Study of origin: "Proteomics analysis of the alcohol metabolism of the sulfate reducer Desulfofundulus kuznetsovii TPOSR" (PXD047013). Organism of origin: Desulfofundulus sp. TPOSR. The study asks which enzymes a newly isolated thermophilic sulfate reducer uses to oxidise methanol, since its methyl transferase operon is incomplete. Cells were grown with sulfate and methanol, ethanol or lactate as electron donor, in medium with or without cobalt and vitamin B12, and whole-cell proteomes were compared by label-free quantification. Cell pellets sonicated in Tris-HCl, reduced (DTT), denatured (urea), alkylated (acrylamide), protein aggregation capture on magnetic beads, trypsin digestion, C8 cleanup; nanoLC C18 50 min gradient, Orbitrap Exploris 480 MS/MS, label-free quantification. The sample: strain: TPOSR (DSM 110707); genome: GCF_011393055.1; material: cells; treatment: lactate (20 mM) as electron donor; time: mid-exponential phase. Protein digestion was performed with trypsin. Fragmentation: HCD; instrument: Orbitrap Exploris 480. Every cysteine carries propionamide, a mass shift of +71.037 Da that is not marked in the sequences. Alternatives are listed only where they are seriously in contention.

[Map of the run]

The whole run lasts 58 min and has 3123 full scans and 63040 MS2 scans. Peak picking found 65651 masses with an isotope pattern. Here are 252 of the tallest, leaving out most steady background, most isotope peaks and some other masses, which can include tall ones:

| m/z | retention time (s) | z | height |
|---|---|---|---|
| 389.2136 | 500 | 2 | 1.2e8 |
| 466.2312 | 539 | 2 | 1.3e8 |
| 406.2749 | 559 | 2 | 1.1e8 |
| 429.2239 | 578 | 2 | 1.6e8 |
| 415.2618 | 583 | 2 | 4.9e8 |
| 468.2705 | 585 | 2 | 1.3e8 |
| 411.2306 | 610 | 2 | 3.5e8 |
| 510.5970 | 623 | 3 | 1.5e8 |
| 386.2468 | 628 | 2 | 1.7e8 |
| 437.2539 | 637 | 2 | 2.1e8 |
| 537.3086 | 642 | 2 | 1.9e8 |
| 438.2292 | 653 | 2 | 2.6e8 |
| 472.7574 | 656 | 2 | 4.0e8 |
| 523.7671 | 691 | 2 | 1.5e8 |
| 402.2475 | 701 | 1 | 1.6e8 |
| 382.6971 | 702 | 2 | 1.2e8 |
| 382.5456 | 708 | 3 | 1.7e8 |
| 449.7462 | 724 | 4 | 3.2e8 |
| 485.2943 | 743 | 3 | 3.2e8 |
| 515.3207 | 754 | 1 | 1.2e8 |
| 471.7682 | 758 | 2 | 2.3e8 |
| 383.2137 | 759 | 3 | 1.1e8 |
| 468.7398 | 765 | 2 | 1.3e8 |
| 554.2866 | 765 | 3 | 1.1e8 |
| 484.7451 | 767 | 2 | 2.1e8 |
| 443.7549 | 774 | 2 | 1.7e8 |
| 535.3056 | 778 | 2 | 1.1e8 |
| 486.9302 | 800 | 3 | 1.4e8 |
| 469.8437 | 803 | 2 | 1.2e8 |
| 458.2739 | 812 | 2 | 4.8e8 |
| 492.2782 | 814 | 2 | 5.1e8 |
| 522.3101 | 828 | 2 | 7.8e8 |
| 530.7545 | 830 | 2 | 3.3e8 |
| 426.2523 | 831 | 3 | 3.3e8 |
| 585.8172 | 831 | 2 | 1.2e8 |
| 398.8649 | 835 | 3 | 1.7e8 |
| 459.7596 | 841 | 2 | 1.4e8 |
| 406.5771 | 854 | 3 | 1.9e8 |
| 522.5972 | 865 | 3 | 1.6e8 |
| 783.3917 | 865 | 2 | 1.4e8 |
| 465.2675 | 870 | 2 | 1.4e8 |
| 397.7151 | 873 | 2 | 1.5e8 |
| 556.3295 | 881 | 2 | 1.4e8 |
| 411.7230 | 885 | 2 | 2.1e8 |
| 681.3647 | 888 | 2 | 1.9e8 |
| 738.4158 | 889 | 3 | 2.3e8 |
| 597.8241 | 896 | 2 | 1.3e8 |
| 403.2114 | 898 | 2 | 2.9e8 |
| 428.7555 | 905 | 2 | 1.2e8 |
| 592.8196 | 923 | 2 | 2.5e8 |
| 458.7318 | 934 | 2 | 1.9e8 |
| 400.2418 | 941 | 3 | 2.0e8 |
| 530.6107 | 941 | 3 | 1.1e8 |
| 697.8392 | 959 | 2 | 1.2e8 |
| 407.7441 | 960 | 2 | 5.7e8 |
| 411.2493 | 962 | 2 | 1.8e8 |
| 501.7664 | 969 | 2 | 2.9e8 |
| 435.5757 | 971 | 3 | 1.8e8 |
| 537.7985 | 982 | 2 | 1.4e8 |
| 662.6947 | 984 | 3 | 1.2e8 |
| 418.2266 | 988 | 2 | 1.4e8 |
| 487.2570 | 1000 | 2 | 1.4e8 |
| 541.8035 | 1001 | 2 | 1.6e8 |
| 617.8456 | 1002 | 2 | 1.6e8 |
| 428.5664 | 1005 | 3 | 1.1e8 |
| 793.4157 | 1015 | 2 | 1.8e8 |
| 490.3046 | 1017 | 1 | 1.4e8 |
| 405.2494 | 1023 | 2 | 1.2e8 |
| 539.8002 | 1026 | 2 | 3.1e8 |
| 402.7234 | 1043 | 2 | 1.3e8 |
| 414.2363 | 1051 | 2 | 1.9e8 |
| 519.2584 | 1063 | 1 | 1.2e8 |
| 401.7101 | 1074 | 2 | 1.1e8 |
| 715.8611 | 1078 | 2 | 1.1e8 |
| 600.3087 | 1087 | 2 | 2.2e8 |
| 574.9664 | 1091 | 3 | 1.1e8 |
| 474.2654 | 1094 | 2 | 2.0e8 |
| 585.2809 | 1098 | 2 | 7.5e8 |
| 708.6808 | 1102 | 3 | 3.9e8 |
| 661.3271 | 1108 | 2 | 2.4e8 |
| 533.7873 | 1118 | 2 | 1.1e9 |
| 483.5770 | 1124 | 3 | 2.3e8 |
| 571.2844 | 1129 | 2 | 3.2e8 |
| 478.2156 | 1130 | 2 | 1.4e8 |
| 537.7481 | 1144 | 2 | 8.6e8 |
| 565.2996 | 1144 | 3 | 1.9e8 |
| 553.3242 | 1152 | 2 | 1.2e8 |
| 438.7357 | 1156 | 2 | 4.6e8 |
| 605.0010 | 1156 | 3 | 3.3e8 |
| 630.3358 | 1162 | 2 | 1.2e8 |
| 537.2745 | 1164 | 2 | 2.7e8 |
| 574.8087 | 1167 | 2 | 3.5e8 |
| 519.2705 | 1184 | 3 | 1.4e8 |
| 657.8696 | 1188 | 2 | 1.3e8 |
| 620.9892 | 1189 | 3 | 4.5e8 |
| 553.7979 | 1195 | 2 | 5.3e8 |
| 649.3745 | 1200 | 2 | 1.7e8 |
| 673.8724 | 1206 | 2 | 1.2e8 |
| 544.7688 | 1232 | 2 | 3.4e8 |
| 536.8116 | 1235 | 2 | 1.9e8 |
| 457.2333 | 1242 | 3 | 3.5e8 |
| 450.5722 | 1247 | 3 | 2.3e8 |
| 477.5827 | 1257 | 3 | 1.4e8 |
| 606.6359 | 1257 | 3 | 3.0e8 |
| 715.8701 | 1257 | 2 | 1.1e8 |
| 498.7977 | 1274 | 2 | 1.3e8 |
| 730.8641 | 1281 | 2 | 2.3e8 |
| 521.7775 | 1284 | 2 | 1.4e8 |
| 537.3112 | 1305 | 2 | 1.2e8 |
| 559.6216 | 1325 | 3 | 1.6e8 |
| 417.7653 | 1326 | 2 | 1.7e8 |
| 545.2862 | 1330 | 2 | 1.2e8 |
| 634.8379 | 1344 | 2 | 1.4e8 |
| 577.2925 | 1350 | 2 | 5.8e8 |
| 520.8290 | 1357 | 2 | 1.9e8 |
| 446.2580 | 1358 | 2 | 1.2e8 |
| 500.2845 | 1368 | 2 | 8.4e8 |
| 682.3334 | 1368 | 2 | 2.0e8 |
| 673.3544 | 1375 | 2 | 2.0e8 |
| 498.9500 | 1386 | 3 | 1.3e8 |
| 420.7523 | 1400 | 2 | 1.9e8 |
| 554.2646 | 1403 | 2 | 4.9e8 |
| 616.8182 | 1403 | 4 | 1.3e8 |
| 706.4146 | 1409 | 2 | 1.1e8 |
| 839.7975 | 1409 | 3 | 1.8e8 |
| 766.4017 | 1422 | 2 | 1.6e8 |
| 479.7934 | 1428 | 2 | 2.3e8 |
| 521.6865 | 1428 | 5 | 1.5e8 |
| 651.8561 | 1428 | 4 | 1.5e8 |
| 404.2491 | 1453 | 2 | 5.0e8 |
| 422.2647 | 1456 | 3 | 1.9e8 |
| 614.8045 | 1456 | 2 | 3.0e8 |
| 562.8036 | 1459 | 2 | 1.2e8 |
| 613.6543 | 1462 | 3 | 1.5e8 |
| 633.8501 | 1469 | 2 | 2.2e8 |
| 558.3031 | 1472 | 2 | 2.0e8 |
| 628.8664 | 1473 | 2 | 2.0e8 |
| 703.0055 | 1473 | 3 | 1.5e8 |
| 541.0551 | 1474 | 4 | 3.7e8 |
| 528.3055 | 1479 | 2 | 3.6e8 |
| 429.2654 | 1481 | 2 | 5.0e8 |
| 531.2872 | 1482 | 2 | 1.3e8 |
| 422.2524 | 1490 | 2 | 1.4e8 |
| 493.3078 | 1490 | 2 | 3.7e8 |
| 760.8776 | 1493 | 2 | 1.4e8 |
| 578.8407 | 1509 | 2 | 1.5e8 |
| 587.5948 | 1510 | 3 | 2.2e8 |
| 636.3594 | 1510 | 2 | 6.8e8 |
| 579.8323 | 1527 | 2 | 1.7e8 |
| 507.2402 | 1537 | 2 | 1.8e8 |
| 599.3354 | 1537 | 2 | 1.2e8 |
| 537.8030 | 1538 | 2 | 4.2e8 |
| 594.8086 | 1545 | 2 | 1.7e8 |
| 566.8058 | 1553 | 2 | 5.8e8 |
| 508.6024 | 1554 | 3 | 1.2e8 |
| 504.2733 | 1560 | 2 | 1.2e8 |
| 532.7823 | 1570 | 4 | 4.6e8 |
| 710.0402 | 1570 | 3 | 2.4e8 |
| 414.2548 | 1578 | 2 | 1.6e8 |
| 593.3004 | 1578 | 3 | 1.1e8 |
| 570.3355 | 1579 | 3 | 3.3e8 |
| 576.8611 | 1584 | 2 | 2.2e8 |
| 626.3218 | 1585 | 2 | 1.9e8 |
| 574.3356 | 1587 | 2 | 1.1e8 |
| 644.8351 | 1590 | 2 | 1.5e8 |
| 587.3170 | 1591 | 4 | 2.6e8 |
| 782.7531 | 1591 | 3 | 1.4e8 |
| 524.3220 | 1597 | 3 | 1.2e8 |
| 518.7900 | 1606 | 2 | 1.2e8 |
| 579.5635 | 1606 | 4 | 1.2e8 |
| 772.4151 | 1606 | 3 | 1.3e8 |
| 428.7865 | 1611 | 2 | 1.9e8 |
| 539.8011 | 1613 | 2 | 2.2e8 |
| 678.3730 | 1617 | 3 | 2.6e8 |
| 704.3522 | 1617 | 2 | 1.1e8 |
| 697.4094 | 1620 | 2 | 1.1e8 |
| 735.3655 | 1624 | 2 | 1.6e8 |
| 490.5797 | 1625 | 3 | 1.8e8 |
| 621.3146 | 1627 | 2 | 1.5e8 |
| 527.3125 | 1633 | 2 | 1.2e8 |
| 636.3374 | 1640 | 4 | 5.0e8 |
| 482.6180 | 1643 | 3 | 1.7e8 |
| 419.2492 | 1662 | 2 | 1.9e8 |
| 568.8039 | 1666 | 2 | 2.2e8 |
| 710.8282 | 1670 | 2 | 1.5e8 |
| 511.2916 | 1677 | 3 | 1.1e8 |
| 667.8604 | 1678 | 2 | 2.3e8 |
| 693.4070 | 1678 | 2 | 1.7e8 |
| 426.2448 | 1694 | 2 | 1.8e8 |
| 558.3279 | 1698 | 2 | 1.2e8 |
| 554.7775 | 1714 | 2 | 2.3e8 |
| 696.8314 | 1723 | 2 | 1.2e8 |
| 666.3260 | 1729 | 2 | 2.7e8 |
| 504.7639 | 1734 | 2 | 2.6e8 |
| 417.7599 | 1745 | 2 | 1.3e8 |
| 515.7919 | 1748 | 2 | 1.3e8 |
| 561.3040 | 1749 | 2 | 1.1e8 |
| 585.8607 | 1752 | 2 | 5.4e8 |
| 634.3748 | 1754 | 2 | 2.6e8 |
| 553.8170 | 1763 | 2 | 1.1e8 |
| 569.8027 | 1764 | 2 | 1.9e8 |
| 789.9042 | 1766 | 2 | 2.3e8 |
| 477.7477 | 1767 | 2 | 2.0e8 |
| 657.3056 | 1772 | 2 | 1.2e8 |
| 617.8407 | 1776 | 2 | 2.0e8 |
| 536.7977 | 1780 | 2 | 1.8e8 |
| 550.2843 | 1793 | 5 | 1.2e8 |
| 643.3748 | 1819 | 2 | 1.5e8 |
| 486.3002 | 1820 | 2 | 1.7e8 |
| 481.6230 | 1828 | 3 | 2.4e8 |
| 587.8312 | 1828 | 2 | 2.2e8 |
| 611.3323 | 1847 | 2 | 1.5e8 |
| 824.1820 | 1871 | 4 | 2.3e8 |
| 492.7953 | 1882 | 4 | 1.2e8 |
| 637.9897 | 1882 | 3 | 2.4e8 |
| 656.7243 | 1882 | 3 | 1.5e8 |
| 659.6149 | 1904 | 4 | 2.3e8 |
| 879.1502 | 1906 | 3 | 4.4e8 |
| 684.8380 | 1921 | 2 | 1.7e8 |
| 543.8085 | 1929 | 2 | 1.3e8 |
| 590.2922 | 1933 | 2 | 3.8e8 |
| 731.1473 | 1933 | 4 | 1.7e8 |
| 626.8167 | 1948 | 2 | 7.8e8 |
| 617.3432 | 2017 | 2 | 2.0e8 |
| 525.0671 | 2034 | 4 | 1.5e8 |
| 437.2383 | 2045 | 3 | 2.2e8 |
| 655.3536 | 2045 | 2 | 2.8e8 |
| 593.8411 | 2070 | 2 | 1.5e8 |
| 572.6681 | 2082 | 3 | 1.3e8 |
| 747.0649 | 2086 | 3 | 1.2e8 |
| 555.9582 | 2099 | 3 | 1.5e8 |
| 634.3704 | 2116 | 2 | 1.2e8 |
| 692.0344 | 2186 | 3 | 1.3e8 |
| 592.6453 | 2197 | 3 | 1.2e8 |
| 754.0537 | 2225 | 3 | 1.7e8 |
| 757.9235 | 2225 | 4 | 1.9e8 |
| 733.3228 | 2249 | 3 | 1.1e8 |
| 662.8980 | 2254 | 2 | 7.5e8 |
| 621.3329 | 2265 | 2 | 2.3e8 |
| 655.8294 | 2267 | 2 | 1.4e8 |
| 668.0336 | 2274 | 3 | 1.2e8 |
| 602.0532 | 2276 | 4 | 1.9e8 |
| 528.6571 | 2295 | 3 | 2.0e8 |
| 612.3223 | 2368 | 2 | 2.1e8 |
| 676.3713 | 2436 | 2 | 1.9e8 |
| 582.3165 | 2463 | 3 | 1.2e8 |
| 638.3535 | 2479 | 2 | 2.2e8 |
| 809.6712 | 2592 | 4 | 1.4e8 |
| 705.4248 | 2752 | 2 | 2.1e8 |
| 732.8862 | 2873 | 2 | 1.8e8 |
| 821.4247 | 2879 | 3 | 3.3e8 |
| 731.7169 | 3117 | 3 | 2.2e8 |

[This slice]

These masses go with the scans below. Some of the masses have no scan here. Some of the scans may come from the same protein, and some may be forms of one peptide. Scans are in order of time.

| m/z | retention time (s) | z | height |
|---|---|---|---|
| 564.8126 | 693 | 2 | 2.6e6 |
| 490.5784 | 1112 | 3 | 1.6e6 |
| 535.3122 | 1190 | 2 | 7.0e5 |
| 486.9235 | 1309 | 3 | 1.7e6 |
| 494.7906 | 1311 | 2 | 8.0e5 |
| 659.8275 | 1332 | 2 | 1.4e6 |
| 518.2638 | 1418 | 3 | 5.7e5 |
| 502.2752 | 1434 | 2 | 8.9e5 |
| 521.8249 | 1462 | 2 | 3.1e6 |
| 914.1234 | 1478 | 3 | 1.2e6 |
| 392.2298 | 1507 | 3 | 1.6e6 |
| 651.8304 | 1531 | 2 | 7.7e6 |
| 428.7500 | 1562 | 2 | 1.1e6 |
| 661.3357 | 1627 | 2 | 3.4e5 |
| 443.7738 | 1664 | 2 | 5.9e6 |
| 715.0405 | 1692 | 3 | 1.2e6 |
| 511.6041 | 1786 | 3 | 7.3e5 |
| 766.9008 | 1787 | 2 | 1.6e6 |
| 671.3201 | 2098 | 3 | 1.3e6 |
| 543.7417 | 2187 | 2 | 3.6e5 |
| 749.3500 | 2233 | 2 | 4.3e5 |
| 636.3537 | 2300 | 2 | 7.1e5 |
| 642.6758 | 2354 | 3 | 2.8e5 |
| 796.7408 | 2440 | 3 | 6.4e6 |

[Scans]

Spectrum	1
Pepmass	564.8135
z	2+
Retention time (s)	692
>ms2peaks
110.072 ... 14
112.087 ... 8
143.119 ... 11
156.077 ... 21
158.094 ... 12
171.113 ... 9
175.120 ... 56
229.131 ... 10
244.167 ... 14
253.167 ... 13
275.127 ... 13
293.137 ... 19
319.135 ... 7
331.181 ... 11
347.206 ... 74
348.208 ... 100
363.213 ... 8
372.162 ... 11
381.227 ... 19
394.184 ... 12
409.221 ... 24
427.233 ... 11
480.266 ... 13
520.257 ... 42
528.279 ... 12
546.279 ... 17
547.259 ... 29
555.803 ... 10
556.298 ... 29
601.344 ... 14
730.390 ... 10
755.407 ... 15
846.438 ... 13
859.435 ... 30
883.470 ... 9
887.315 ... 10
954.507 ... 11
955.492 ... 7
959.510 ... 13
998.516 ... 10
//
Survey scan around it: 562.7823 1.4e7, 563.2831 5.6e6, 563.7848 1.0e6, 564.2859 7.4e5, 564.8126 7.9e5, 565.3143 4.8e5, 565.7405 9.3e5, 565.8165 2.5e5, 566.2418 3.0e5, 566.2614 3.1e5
Proposed sequence: no confident match

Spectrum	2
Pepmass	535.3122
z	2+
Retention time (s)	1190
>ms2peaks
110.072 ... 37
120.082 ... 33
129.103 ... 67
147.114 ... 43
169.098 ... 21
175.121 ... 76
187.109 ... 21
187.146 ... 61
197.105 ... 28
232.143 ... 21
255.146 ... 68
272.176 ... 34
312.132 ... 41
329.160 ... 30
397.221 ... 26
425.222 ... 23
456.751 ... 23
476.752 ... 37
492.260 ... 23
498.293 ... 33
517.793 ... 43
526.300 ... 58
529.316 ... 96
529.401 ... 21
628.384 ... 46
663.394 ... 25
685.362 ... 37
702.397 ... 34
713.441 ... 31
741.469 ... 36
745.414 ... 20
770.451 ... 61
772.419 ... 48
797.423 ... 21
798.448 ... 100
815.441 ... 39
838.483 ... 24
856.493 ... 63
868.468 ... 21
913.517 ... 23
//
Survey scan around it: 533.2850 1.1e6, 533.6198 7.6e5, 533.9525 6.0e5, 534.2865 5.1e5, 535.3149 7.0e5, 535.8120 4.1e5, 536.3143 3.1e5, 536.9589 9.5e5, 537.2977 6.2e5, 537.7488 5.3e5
Proposed sequence: GRDLVSGLPR (secure)
Source protein: Cell shape-determining protein MreB (mreB, A0A6N7ITT3, Desulfofundulus thermobenzoicus)
Peaks accounted for:
internal VS-H2O 169.098
y1+ 175.121
internal VS 187.109
b2-NH3+ 197.105
y2-NH3+ 255.146
y2+ 272.176
b3-NH3+ 312.132
b3+ 329.160
b4-NH3+ 425.222
y9-NH3++ 498.293
prec-H2O++ 526.300
y5+ 529.316
y6+ 628.384
b7+ 685.362
y7+ 741.469
b8+ 798.448
y8-H2O+ 838.483
y8+ 856.493

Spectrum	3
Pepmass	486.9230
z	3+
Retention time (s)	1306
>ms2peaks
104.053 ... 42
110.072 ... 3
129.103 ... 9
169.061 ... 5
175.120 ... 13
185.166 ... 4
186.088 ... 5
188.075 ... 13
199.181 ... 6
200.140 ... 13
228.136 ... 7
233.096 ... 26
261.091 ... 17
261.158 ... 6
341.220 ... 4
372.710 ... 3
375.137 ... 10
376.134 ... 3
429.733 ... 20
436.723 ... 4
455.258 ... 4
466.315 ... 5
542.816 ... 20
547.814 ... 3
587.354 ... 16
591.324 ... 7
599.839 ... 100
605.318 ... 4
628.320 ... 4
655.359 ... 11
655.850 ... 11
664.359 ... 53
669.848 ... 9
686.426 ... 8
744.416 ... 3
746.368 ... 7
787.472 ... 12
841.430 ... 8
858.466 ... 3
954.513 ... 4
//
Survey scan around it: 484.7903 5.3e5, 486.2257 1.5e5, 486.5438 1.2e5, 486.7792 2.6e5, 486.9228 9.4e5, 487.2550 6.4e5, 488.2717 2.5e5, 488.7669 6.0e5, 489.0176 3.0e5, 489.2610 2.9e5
Proposed sequence: MENIINVENARR (secure)
Source protein: Type II toxin-antitoxin system prevent-host-death family antitoxin (GFC01_16095, A0A6N7IV27, Desulfofundulus thermobenzoicus)
Peaks accounted for:
Imm-M 104.053
y1+ 175.120
internal NA 186.088
internal NI-CO 200.140
internal NI 228.136
a2+ 233.096
b2+ 261.091
internal NII 341.220
y6++ 372.710
b3+ 375.137
y7++ 429.733
y9++ 542.816
y10-NH3++ 591.324
y10++ 599.839
y5-NH3+ 628.320
y11-H2O++ 655.359
y11-NH3++ 655.850
y11++ 664.359
y6+ 744.416
y7-NH3+ 841.430
y7+ 858.466
y8-NH3+ 954.513

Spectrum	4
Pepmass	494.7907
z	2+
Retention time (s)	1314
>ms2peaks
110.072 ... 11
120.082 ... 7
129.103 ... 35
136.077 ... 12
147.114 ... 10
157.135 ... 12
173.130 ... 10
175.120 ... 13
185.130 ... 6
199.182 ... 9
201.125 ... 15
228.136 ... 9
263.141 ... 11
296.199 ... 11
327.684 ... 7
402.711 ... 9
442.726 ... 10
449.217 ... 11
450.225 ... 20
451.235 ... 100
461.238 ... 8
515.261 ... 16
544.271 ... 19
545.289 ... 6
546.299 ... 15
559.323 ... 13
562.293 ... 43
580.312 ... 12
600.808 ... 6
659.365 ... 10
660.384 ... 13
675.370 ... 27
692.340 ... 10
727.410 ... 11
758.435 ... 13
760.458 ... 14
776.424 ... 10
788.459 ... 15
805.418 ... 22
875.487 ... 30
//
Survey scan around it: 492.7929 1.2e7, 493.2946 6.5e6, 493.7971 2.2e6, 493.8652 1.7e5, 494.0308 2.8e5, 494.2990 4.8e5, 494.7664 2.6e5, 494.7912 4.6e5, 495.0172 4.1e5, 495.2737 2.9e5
Proposed sequence: ISILTANEK (secure)
Source protein: Exodeoxyribonuclease 7 small subunit (xseB, A0A1M6I5Y5, Desulfofundulus thermosubterraneus)
Peaks accounted for:
y1-H2O+ 129.103
y1+ 147.114
a2+ 173.130
b2+ 201.125
b3-H2O+ 296.199
y4+ 461.238
y5-H2O+ 544.271
y5+ 562.293
y6+ 675.370
y7+ 788.459
y8+ 875.487

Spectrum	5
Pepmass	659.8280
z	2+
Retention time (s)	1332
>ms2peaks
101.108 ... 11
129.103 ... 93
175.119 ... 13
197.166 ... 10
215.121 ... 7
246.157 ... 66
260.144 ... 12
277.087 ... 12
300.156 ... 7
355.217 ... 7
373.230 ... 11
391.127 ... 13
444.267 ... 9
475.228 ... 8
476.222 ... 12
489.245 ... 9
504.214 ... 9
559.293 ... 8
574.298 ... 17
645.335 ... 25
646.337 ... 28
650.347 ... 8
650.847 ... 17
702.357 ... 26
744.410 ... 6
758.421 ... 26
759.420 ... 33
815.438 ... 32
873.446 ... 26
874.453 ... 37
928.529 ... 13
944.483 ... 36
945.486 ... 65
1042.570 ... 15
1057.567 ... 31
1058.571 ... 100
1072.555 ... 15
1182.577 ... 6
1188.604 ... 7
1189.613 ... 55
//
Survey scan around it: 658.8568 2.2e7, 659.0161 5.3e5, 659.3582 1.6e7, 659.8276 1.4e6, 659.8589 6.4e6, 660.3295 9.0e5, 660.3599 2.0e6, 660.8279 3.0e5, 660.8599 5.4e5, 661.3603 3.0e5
Proposed sequence: M[Oxidation]ENIINVENAR (secure)
Source protein: Type II toxin-antitoxin system prevent-host-death family antitoxin (GFC01_16095, A0A6N7IV27, Desulfofundulus thermobenzoicus)
Peaks accounted for:
y1+ 175.119
y2+ 246.157
b2+ 277.087
b3+ 391.127
a4+ 476.222
y4+ 489.245
b4+ 504.214
y6+ 702.357
y7+ 815.438
y8+ 928.529
y9+ 1042.570
Probable second peptide in the scan: KMLADLAVNDAR [z=2] - b2+ 260.144, b3+ 373.230, b4+ 444.267, y4+ 475.228, b5+ 559.293, y5+ 574.298, y6+ 645.335, y7+ 758.421, y8+ 873.446, y9+ 944.483, y10+ 1057.567, y11+ 1188.604

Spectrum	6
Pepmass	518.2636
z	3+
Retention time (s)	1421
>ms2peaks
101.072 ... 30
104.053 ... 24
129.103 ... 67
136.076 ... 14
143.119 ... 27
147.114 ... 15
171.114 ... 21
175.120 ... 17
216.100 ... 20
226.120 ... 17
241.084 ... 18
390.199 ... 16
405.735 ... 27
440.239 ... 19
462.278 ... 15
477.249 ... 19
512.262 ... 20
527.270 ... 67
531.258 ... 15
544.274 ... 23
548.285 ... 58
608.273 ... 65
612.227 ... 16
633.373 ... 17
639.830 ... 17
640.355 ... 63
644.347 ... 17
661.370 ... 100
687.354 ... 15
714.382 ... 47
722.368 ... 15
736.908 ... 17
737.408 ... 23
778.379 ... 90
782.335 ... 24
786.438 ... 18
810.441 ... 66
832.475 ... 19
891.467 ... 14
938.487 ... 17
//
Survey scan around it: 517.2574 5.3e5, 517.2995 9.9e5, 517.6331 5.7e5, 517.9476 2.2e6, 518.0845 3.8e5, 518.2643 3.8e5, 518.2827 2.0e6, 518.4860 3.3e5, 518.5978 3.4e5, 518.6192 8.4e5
Proposed sequence: QEQDELGLLSHQR (secure)
Source protein: Acetyl-CoA acetyltransferase (SAMN02745219_02855, A0A1M6KEG7, Desulfofundulus thermosubterraneus)
Peaks accounted for:
a1+ 101.072
y1+ 175.120
b2-NH3+ 241.084
y7++ 405.735
y3+ 440.239
y8++ 462.278
prec-H2O+++ 512.262
y4+ 527.270
b5-H2O+ 612.227
y11-NH3++ 639.830
y5+ 640.355
b7-H2O+ 782.335
Probable second peptide in the scan: KYNAAIIGLAM[Oxidation]NEK [z=3] - y1+ 147.114, y3+ 390.199, b4+ 477.249, b5+ 548.285, y5+ 608.273, b6+ 661.370, y7+ 778.379, y8+ 891.467

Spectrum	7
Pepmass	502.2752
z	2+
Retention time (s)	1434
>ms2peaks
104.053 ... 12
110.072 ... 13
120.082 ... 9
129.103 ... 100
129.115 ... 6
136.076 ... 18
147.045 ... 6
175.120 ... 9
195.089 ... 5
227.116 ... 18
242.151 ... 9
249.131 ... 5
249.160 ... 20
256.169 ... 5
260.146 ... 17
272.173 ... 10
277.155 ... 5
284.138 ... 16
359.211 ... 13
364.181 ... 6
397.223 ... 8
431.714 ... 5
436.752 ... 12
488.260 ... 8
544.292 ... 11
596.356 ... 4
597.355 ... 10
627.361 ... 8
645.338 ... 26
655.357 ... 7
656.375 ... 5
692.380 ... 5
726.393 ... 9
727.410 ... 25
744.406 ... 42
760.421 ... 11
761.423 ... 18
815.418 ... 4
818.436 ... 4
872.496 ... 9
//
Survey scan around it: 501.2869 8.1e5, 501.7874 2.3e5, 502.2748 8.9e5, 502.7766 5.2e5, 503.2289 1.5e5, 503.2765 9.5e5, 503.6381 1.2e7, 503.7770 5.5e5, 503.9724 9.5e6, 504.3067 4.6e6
Proposed sequence: MKVTFLGHA (secure)
Source protein: UPF0173 metal-dependent hydrolase SAMN02745219_00930 (SAMN02745219_00930, A0A1M6DIU6, Desulfofundulus thermosubterraneus)
Peaks accounted for:
Imm-M 104.053
Imm-H 110.072
Imm-F 120.082
internal GH 195.089
y2+ 227.116
b2+ 260.146
y3+ 284.138
b3+ 359.211
y4+ 397.223
y8++ 436.752
y5+ 544.292
y6+ 645.338
y7-H2O+ 726.393
y7+ 744.406
b7-NH3+ 760.421
y8+ 872.496

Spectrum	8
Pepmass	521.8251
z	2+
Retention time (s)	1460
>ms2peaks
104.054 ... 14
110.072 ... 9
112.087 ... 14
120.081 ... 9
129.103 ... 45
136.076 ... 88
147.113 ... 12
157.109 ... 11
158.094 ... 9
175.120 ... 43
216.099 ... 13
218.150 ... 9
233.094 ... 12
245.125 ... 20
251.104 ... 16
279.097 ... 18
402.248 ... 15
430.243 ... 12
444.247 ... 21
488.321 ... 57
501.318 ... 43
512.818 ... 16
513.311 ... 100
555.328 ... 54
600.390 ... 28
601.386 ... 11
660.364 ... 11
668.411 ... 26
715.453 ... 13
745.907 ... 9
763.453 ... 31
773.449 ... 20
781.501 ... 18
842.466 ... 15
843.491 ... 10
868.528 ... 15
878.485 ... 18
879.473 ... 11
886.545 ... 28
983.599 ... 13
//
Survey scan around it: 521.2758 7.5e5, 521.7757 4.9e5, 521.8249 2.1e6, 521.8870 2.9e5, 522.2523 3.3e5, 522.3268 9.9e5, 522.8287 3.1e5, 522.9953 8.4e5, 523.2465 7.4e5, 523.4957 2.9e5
Proposed sequence: RILGDLISR (secure)
Source protein: Type II toxin-antitoxin system prevent-host-death family antitoxin (GFC01_16095, A0A6N7IV27, Desulfofundulus thermobenzoicus)
Peaks accounted for:
Imm-R-NH3 112.087
y1-H2O+ 157.109
y1-NH3+ 158.094
y1+ 175.120
y2-NH3+ 245.125
y4+ 488.321
prec-H2O++ 512.818
prec-NH3++ 513.311
b5+ 555.328
y6+ 660.364
b6+ 668.411
y7+ 773.449
b7+ 781.501
b8+ 868.528
y8+ 886.545

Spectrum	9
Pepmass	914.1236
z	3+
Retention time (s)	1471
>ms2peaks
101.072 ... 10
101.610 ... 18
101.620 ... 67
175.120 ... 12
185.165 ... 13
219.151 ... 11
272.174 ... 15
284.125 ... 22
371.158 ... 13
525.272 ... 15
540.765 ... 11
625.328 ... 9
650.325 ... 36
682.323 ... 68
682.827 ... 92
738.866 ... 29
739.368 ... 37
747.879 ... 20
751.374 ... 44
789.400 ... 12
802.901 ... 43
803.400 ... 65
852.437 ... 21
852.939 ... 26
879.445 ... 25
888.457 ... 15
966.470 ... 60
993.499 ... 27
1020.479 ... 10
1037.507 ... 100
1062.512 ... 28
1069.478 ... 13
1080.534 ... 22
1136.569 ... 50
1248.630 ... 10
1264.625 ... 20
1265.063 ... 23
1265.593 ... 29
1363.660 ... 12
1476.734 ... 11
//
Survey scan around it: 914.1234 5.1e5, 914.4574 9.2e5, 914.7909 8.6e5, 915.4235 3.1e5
Proposed sequence: FVSTHHGQVSPADLQVASQTGFSSPR (secure)
Source protein: GTPase, G3E family (SAMN02745219_02117, A0A1M6HVM2, Desulfofundulus thermosubterraneus)
Peaks accounted for:
Imm-Q 101.072
y1+ 175.120
a2+ 219.151
y2+ 272.174
internal PAD 284.125
internal SPAD 371.158
internal PADLQ 525.272
b10++ 540.765
y6+ 650.325
b13++ 682.323
b13++ isotope 682.827
b14++ 738.866
b14++ isotope 739.368
y7+ 751.374
b15++ 802.901
b15++ isotope 803.400
b16++ 852.437
b16++ isotope 852.939
y8+ 879.445
y9+ 966.470
b9+ 993.499
y10-NH3+ 1020.479
y10+ 1037.507
b10-H2O+ 1062.512
b10+ 1080.534
y11+ 1136.569
b12+ 1248.630
y12+ 1264.625
b13+ 1363.660
b14+ 1476.734

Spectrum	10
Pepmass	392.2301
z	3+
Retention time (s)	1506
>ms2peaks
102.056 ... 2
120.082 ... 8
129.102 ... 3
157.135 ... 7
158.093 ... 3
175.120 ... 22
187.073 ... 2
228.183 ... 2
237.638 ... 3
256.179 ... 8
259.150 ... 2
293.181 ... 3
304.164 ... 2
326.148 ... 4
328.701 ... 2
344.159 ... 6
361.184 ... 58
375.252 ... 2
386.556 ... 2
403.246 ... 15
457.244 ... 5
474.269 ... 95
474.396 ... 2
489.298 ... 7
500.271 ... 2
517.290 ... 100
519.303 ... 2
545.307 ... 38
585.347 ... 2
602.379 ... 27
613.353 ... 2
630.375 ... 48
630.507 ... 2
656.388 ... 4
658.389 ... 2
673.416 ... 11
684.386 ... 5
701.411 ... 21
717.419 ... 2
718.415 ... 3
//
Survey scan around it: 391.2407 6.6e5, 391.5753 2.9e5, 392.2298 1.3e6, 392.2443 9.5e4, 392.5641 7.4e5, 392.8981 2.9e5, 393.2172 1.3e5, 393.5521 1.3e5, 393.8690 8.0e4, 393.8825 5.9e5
Proposed sequence: RVFNLAIGER (secure)
Source protein: Cell shape-determining protein MreB (mreB, A0A6N7ITT3, Desulfofundulus thermobenzoicus)
Peaks accounted for:
Imm-E 102.056
Imm-F 120.082
y1-NH3+ 158.093
y1+ 175.120
internal GE 187.073
a2+ 228.183
y4++ 237.638
b2+ 256.179
b4++ 259.150
y2+ 304.164
y3-NH3+ 344.159
y3+ 361.184
a3+ 375.252
prec-NH3+++ 386.556
b3+ 403.246
y4-NH3+ 457.244
y4+ 474.269
a4+ 489.298
b4+ 517.290
y5+ 545.307
a5+ 602.379
b5-NH3+ 613.353
b5+ 630.375
y6+ 658.389
a6+ 673.416
b6-NH3+ 684.386
b6+ 701.411

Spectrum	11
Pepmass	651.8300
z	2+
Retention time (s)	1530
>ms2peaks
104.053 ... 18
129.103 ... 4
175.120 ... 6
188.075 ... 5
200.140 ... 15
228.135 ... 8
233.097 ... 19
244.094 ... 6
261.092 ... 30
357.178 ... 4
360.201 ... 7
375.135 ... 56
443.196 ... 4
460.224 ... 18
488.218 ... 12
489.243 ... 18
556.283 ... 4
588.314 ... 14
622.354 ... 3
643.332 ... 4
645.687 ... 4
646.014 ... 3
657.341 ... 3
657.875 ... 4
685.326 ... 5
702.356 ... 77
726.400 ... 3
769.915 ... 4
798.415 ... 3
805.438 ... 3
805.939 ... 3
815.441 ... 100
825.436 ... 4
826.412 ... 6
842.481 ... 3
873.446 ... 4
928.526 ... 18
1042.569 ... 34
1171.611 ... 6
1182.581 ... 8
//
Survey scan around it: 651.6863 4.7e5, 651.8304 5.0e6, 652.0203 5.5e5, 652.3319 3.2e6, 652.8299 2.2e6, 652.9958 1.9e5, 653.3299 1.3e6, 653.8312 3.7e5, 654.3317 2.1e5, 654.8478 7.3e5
Against scan 5, this peptide measures about 16.00 Da lighter. Shared peaks include scan 5's y1+, y4+, y6+, y7+, y8+ and y9+. Moved by the same mass: scan 5's b2+ to 261.092, b3+ to 375.135, b4+ to 488.218.
Proposed sequence: MENIINVENAR (secure)
Source protein: Type II toxin-antitoxin system prevent-host-death family antitoxin (GFC01_16095, A0A6N7IV27, Desulfofundulus thermobenzoicus)
Peaks accounted for:
Imm-M 104.053
y1+ 175.120
internal NI-CO 200.140
internal NI 228.135
a2+ 233.097
internal EN 244.094
b2+ 261.092
internal ENI 357.178
y3+ 360.201
b3+ 375.135
a4+ 460.224
b4+ 488.218
y4+ 489.243
y5+ 588.314
y6-NH3+ 685.326
y6+ 702.356
y7-NH3+ 798.415
y7+ 815.441
y8+ 928.526
y9+ 1042.569
y10+ 1171.611

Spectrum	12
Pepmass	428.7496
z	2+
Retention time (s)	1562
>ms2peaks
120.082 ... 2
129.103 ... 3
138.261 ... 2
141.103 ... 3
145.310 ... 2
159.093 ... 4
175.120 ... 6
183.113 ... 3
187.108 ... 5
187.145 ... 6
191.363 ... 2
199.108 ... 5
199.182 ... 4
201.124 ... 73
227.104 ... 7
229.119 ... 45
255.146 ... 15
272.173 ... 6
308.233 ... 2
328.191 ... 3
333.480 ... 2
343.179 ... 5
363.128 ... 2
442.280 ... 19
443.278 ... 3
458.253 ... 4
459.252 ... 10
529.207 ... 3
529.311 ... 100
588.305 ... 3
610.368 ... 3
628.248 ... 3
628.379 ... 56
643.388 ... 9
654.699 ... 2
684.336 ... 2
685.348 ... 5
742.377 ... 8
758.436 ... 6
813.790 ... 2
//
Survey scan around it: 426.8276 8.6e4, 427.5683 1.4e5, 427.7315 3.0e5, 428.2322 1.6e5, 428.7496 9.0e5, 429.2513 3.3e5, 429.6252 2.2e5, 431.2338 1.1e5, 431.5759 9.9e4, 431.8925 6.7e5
Relative to scan 2, the neutral mass is about 213.13 Da lighter. Recurring here: scan 2's y1+, y2+, y5+ and y6+.
Proposed sequence: DLVSGLPR (secure)
Source protein: Cell shape-determining protein MreB (mreB, A0A6N7ITT3, Desulfofundulus thermobenzoicus)
Peaks accounted for:
y1+ 175.120
internal VS 187.108
a2+ 201.124
b2+ 229.119
y2-NH3+ 255.146
y2+ 272.173
b3+ 328.191
y4+ 442.280
y5+ 529.311
y6-H2O+ 610.368
y6+ 628.379

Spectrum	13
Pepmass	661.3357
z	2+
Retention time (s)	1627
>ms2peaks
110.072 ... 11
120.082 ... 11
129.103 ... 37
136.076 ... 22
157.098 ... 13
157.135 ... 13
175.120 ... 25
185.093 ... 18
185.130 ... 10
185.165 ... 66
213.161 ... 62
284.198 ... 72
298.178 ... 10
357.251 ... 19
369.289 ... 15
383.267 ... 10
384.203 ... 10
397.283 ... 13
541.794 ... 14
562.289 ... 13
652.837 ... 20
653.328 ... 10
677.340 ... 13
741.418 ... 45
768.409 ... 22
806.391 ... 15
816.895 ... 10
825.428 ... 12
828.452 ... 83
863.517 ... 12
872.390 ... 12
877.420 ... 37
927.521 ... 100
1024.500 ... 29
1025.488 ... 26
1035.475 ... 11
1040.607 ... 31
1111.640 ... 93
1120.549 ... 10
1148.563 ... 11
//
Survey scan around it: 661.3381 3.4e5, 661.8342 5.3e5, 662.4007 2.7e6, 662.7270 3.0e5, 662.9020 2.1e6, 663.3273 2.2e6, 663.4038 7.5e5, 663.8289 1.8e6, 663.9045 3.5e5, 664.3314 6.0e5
Proposed sequence: SPLFAESQICR (probable)
Source protein: GTPase, G3E family (SAMN02745219_02117, A0A1M6HVM2, Desulfofundulus thermosubterraneus)
Peaks accounted for:
Imm-F 120.082
a2+ 157.098
y1+ 175.120
b2+ 185.093
b3+ 298.178
prec-NH3++ 652.837
y5+ 677.340
y6+ 806.391
y7+ 877.420
y8+ 1024.500
y9-NH3+ 1120.549

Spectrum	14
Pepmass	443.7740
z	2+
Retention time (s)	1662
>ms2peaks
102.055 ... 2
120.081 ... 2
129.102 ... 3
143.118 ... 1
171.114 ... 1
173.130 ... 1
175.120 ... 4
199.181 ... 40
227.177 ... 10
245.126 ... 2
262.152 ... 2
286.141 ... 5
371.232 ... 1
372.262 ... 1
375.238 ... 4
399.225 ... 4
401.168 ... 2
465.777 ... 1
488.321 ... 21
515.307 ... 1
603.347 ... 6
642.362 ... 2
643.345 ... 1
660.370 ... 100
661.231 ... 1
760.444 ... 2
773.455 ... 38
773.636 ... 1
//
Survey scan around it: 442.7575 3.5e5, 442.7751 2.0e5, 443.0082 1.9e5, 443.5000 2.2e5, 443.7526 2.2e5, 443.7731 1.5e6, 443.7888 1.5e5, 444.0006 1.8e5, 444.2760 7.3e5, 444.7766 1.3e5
Against scan 8, this peptide measures about 156.10 Da lighter. Shared peaks include scan 8's y1+, y4+, y6+ and y7+. Moved by the same mass: that scan's b5+ to 399.225 (b4+ here).
Proposed sequence: ILGDLISR (secure)
Source protein: Type II toxin-antitoxin system prevent-host-death family antitoxin (GFC01_16095, A0A6N7IV27, Desulfofundulus thermobenzoicus)
Peaks accounted for:
internal LG-CO 143.118
internal LG 171.114
y1+ 175.120
a2+ 199.181
b2+ 227.177
y2-NH3+ 245.126
y2+ 262.152
internal LGD 286.141
a4+ 371.232
y3+ 375.238
b4+ 399.225
y4+ 488.321
y5+ 603.347
y6-H2O+ 642.362
y6-NH3+ 643.345
y6+ 660.370
y7+ 773.455

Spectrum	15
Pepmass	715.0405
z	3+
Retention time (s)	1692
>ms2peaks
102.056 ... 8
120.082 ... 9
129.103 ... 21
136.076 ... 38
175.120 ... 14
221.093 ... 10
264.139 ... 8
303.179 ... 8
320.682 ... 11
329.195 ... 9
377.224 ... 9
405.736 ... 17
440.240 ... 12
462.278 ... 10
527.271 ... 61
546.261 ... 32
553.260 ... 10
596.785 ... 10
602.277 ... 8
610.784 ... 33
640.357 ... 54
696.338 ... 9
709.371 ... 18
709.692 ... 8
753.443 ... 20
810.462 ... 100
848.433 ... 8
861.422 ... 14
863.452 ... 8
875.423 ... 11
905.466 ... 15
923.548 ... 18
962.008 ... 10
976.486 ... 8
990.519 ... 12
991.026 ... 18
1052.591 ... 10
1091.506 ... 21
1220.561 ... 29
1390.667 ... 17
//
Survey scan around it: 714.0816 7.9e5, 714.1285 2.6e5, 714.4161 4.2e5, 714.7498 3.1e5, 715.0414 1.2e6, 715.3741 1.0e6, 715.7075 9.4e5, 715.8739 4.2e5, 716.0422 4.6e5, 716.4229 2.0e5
Relative to scan 6, the neutral mass is about 590.33 Da heavier. Shared peaks include that scan's y1+, y3+, y4+, y5+, y7++ and y8++.
Proposed sequence: YGITRQEQDELGLLSHQR (secure)
Source protein: Acetyl-CoA acetyltransferase (SAMN02745219_02855, A0A1M6KEG7, Desulfofundulus thermosubterraneus)
Peaks accounted for:
Imm-E 102.056
Imm-Y 136.076
y1+ 175.120
b2+ 221.093
y4++ 264.139
y2+ 303.179
y5++ 320.682
y6++ 377.224
y7++ 405.736
y3+ 440.240
y8++ 462.278
y4+ 527.271
b9++ 546.261
b10-NH3++ 602.277
b10++ 610.784
y5+ 640.357
prec-NH3+++ 709.371
y6+ 753.443
y7+ 810.462
b7+ 848.433
y15++ 905.466
y8+ 923.548
y16++ 962.008
b8+ 976.486
y17++ 990.519
y17++ isotope 991.026
y9+ 1052.591
b9+ 1091.506
b10+ 1220.561
b12+ 1390.667

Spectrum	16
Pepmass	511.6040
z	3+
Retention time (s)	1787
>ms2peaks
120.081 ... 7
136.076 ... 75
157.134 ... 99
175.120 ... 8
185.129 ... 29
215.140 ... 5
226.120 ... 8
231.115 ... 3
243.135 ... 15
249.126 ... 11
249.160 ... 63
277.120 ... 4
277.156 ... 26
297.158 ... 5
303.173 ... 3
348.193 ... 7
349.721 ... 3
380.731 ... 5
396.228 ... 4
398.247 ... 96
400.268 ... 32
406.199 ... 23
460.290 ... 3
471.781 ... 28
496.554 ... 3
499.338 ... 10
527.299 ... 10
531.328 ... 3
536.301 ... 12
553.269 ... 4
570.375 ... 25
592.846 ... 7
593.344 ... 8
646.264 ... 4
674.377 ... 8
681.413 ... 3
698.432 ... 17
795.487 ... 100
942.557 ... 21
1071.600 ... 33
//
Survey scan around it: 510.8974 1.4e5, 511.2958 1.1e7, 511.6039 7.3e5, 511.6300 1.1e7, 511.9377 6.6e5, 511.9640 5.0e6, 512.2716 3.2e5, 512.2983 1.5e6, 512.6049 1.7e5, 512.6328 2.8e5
Proposed sequence: RDENMLTAAAALTR (probable)
Source protein: Tetratricopeptide repeat-containing protein (SAMN02745219_00746, A0A1M6CSI7, Desulfofundulus thermosubterraneus)
Peaks accounted for:
y1+ 175.120
y4+ 460.290
y5+ 531.328
b5+ 646.264
Probable second peptide in the scan: AIYIEFPQAVPKR [z=3] - b2+ 185.129, b3+ 348.193, y3+ 400.268, y4+ 499.338, y5+ 570.375, y6+ 698.432, y7+ 795.487, y8+ 942.557, y9+ 1071.600

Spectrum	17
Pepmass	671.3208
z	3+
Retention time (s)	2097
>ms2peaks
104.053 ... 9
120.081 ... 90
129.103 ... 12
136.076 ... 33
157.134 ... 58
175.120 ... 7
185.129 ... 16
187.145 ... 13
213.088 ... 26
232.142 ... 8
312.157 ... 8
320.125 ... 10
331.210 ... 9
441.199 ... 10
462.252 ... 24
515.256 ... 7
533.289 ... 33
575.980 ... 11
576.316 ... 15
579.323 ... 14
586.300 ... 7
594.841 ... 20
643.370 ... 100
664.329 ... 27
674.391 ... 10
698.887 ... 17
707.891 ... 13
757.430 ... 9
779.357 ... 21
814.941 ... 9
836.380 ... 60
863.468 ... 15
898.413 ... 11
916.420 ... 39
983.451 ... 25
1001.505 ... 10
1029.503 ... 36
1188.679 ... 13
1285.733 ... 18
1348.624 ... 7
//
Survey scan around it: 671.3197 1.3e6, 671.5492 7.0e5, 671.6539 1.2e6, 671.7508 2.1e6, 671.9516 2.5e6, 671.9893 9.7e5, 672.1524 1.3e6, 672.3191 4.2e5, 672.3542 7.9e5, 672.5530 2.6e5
Proposed sequence: TIYHAGDTGLFGDMAMVGR (secure)
Source protein: UPF0173 metal-dependent hydrolase SAMN02745219_00930 (SAMN02745219_00930, A0A1M6DIU6, Desulfofundulus thermosubterraneus)
Peaks accounted for:
Imm-M 104.053
Imm-F 120.081
Imm-Y 136.076
y1+ 175.120
a2+ 187.145
y2+ 232.142
internal FGD 320.125
y3+ 331.210
y4+ 462.252
y5+ 533.289
b5+ 586.300
y6+ 664.329
y7+ 779.357
y8+ 836.380
b9-H2O+ 898.413
b9+ 916.420
y9+ 983.451
a10+ 1001.505
b10+ 1029.503
b13+ 1348.624

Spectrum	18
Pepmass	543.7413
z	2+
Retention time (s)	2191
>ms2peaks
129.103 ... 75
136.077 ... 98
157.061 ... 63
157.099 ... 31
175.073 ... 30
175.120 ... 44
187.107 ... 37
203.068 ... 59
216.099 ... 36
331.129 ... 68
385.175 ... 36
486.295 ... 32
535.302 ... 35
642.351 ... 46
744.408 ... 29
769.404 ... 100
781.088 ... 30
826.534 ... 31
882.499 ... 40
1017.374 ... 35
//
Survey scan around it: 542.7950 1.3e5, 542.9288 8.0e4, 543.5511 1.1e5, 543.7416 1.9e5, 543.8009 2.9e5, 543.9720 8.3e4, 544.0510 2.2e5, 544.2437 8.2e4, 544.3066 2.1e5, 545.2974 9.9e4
Proposed sequence: not identified

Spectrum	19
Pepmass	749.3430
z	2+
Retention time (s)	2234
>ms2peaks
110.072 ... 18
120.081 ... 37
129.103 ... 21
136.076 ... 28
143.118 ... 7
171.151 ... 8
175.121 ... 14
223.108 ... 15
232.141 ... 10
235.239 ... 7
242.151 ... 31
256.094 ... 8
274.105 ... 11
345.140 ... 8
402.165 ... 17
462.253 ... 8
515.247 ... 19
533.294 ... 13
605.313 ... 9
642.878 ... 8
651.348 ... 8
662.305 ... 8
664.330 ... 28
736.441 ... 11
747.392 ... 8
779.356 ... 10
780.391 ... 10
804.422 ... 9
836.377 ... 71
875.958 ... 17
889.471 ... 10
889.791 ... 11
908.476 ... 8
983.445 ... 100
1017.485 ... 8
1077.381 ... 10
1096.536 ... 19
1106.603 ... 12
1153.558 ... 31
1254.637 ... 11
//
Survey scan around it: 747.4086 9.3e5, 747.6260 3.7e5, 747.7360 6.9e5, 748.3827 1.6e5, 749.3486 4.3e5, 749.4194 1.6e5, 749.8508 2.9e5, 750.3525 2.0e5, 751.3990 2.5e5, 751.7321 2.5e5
Against scan 17, this peptide measures about 514.27 Da lighter. Recurring here: that scan's y1+, y2+, y4+, y5+, y6+, y7+, y8+ and y9+. Shifted by that mass: that scan's b10+ to 515.247 (b6+ here).
Proposed sequence: AGDTGLFGDMAMVGR (probable)
Source protein: UPF0173 metal-dependent hydrolase SAMN02745219_00930 (SAMN02745219_00930, A0A1M6DIU6, Desulfofundulus thermosubterraneus)
Peaks accounted for:
Imm-F 120.081
y1+ 175.121
y2+ 232.141
internal GDT-H2O 256.094
internal GDT 274.105
b4+ 345.140
b5+ 402.165
y4+ 462.253
b6+ 515.247
y5+ 533.294
b7+ 662.305
y6+ 664.330
y7+ 779.356
y8+ 836.377
y9+ 983.445
y10+ 1096.536
y11+ 1153.558

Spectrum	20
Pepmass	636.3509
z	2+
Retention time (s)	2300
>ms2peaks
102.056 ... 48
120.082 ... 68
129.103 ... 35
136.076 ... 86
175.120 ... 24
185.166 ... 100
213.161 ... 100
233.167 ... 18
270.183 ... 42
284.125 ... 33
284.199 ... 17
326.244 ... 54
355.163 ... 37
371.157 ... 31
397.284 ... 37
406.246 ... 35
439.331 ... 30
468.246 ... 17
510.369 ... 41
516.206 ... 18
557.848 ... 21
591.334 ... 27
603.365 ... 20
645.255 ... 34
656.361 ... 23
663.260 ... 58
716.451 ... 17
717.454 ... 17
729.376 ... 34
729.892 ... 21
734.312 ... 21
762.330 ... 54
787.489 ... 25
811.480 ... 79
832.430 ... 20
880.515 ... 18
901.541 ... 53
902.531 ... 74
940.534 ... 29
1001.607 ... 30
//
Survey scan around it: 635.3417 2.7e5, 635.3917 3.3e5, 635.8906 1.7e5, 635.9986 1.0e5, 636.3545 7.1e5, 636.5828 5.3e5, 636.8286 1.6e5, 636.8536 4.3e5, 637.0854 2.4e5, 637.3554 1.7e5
Proposed sequence: VIILAPGESYE[Dehydrated]V (outside chance)
Source protein: UPF0173 metal-dependent hydrolase SAMN02745219_00930 (SAMN02745219_00930, A0A1M6DIU6, Desulfofundulus thermosubterraneus), if the peptide is right
Peaks accounted for:
Imm-E 102.056
Imm-Y 136.076
a2+ 185.166
b2+ 213.161
internal PGE 284.125
b3+ 326.244
internal APGE 355.163
internal PGES 371.157
b4+ 439.331
b5+ 510.369
internal PGESYE[Dehydrated] 645.255
y7+ 762.330
b9+ 880.515

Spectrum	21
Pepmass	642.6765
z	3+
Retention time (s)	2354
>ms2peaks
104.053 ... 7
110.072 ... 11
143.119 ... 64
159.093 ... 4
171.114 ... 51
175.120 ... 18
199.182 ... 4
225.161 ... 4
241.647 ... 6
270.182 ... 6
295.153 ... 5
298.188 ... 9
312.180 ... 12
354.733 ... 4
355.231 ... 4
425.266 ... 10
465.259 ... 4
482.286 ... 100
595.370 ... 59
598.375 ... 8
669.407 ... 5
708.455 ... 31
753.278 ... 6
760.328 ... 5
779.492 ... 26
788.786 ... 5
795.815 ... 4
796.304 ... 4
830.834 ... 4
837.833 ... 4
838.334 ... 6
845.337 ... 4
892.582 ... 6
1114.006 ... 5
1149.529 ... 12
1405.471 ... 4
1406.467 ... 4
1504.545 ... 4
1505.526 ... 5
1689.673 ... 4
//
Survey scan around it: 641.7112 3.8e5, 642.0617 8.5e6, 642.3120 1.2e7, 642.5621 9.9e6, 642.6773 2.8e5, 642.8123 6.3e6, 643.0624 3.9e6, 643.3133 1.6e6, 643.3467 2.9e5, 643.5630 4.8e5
Proposed sequence: not identified

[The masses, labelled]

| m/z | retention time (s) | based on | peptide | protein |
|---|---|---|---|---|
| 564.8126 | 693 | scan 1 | unlabelled | - |
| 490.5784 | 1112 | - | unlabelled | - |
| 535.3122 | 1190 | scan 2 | GRDLVSGLPR | mreB |
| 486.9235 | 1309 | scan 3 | MENIINVENARR | Type II toxin-antitoxin system prevent-host-death family antitoxin (A0A6N7IV27) |
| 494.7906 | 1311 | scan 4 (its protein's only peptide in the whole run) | ISILTANEK | xseB (rests on one peptide) |
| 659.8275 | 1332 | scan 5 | M[Oxidation]ENIINVENAR | Type II toxin-antitoxin system prevent-host-death family antitoxin (A0A6N7IV27) |
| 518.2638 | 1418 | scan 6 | QEQDELGLLSHQR | Acetyl-CoA acetyltransferase (A0A1M6KEG7) |
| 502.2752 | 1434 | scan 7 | MKVTFLGHA | UPF0173 metal-dependent hydrolase SAMN02745219_00930 (A0A1M6DIU6) |
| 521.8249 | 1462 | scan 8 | RILGDLISR | Type II toxin-antitoxin system prevent-host-death family antitoxin (A0A6N7IV27) |
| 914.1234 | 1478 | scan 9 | FVSTHHGQVSPADLQVASQTGFSSPR | GTPase, G3E family (A0A1M6HVM2) |
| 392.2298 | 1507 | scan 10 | RVFNLAIGER | mreB |
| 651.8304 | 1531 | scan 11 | MENIINVENAR | Type II toxin-antitoxin system prevent-host-death family antitoxin (A0A6N7IV27) |
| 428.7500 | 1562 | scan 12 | DLVSGLPR | mreB |
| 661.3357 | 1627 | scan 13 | SPLFAESQICR | GTPase, G3E family (A0A1M6HVM2) |
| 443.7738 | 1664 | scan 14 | ILGDLISR | Type II toxin-antitoxin system prevent-host-death family antitoxin (A0A6N7IV27) |
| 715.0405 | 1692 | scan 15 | YGITRQEQDELGLLSHQR | Acetyl-CoA acetyltransferase (A0A1M6KEG7) |
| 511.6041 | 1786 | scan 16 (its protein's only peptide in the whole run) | RDENMLTAAAALTR | Tetratricopeptide repeat-containing protein (A0A1M6CSI7) (rests on one peptide) |
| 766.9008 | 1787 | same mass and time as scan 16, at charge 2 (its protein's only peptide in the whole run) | RDENMLTAAAALTR | Tetratricopeptide repeat-containing protein (A0A1M6CSI7) (rests on one peptide) |
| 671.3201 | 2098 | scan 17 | TIYHAGDTGLFGDMAMVGR | UPF0173 metal-dependent hydrolase SAMN02745219_00930 (A0A1M6DIU6) |
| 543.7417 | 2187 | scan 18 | unlabelled | - |
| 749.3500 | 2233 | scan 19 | AGDTGLFGDMAMVGR | UPF0173 metal-dependent hydrolase SAMN02745219_00930 (A0A1M6DIU6) |
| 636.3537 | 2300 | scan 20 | VIILAPGESYE[Dehydrated]V (only a guess) | UPF0173 metal-dependent hydrolase SAMN02745219_00930 (A0A1M6DIU6), if the peptide is right |
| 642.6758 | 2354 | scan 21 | unlabelled | - |
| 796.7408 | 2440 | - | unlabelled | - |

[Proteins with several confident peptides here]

- Scans 2, 10 and 12: 3 peptides of Cell shape-determining protein MreB (mreB, A0A6N7ITT3, Desulfofundulus thermobenzoicus). These scans cover residues 194-203 and 229-238 of its 346 residues.
- Scans 3, 5, 8, 11 and 14: 4 peptides of Type II toxin-antitoxin system prevent-host-death family antitoxin (GFC01_16095, A0A6N7IV27, Desulfofundulus thermobenzoicus). These scans cover residues 1-20 of its 373 residues.
- Scans 6 and 15: 2 peptides of Acetyl-CoA acetyltransferase (SAMN02745219_02855, A0A1M6KEG7, Desulfofundulus thermosubterraneus). These scans cover residues 133-150 of its 357 residues.
- Scans 7, 17 and 19: 3 peptides of UPF0173 metal-dependent hydrolase SAMN02745219_00930 (SAMN02745219_00930, A0A1M6DIU6, Desulfofundulus thermosubterraneus). These scans cover residues 1-9 and 134-152 of its 227 residues. Scan 20 may belong here too.
- Scans 9 and 13: 2 peptides of GTPase, G3E family (SAMN02745219_02117, A0A1M6HVM2, Desulfofundulus thermosubterraneus). These scans cover residues 134-144 and 177-202 of its 360 residues.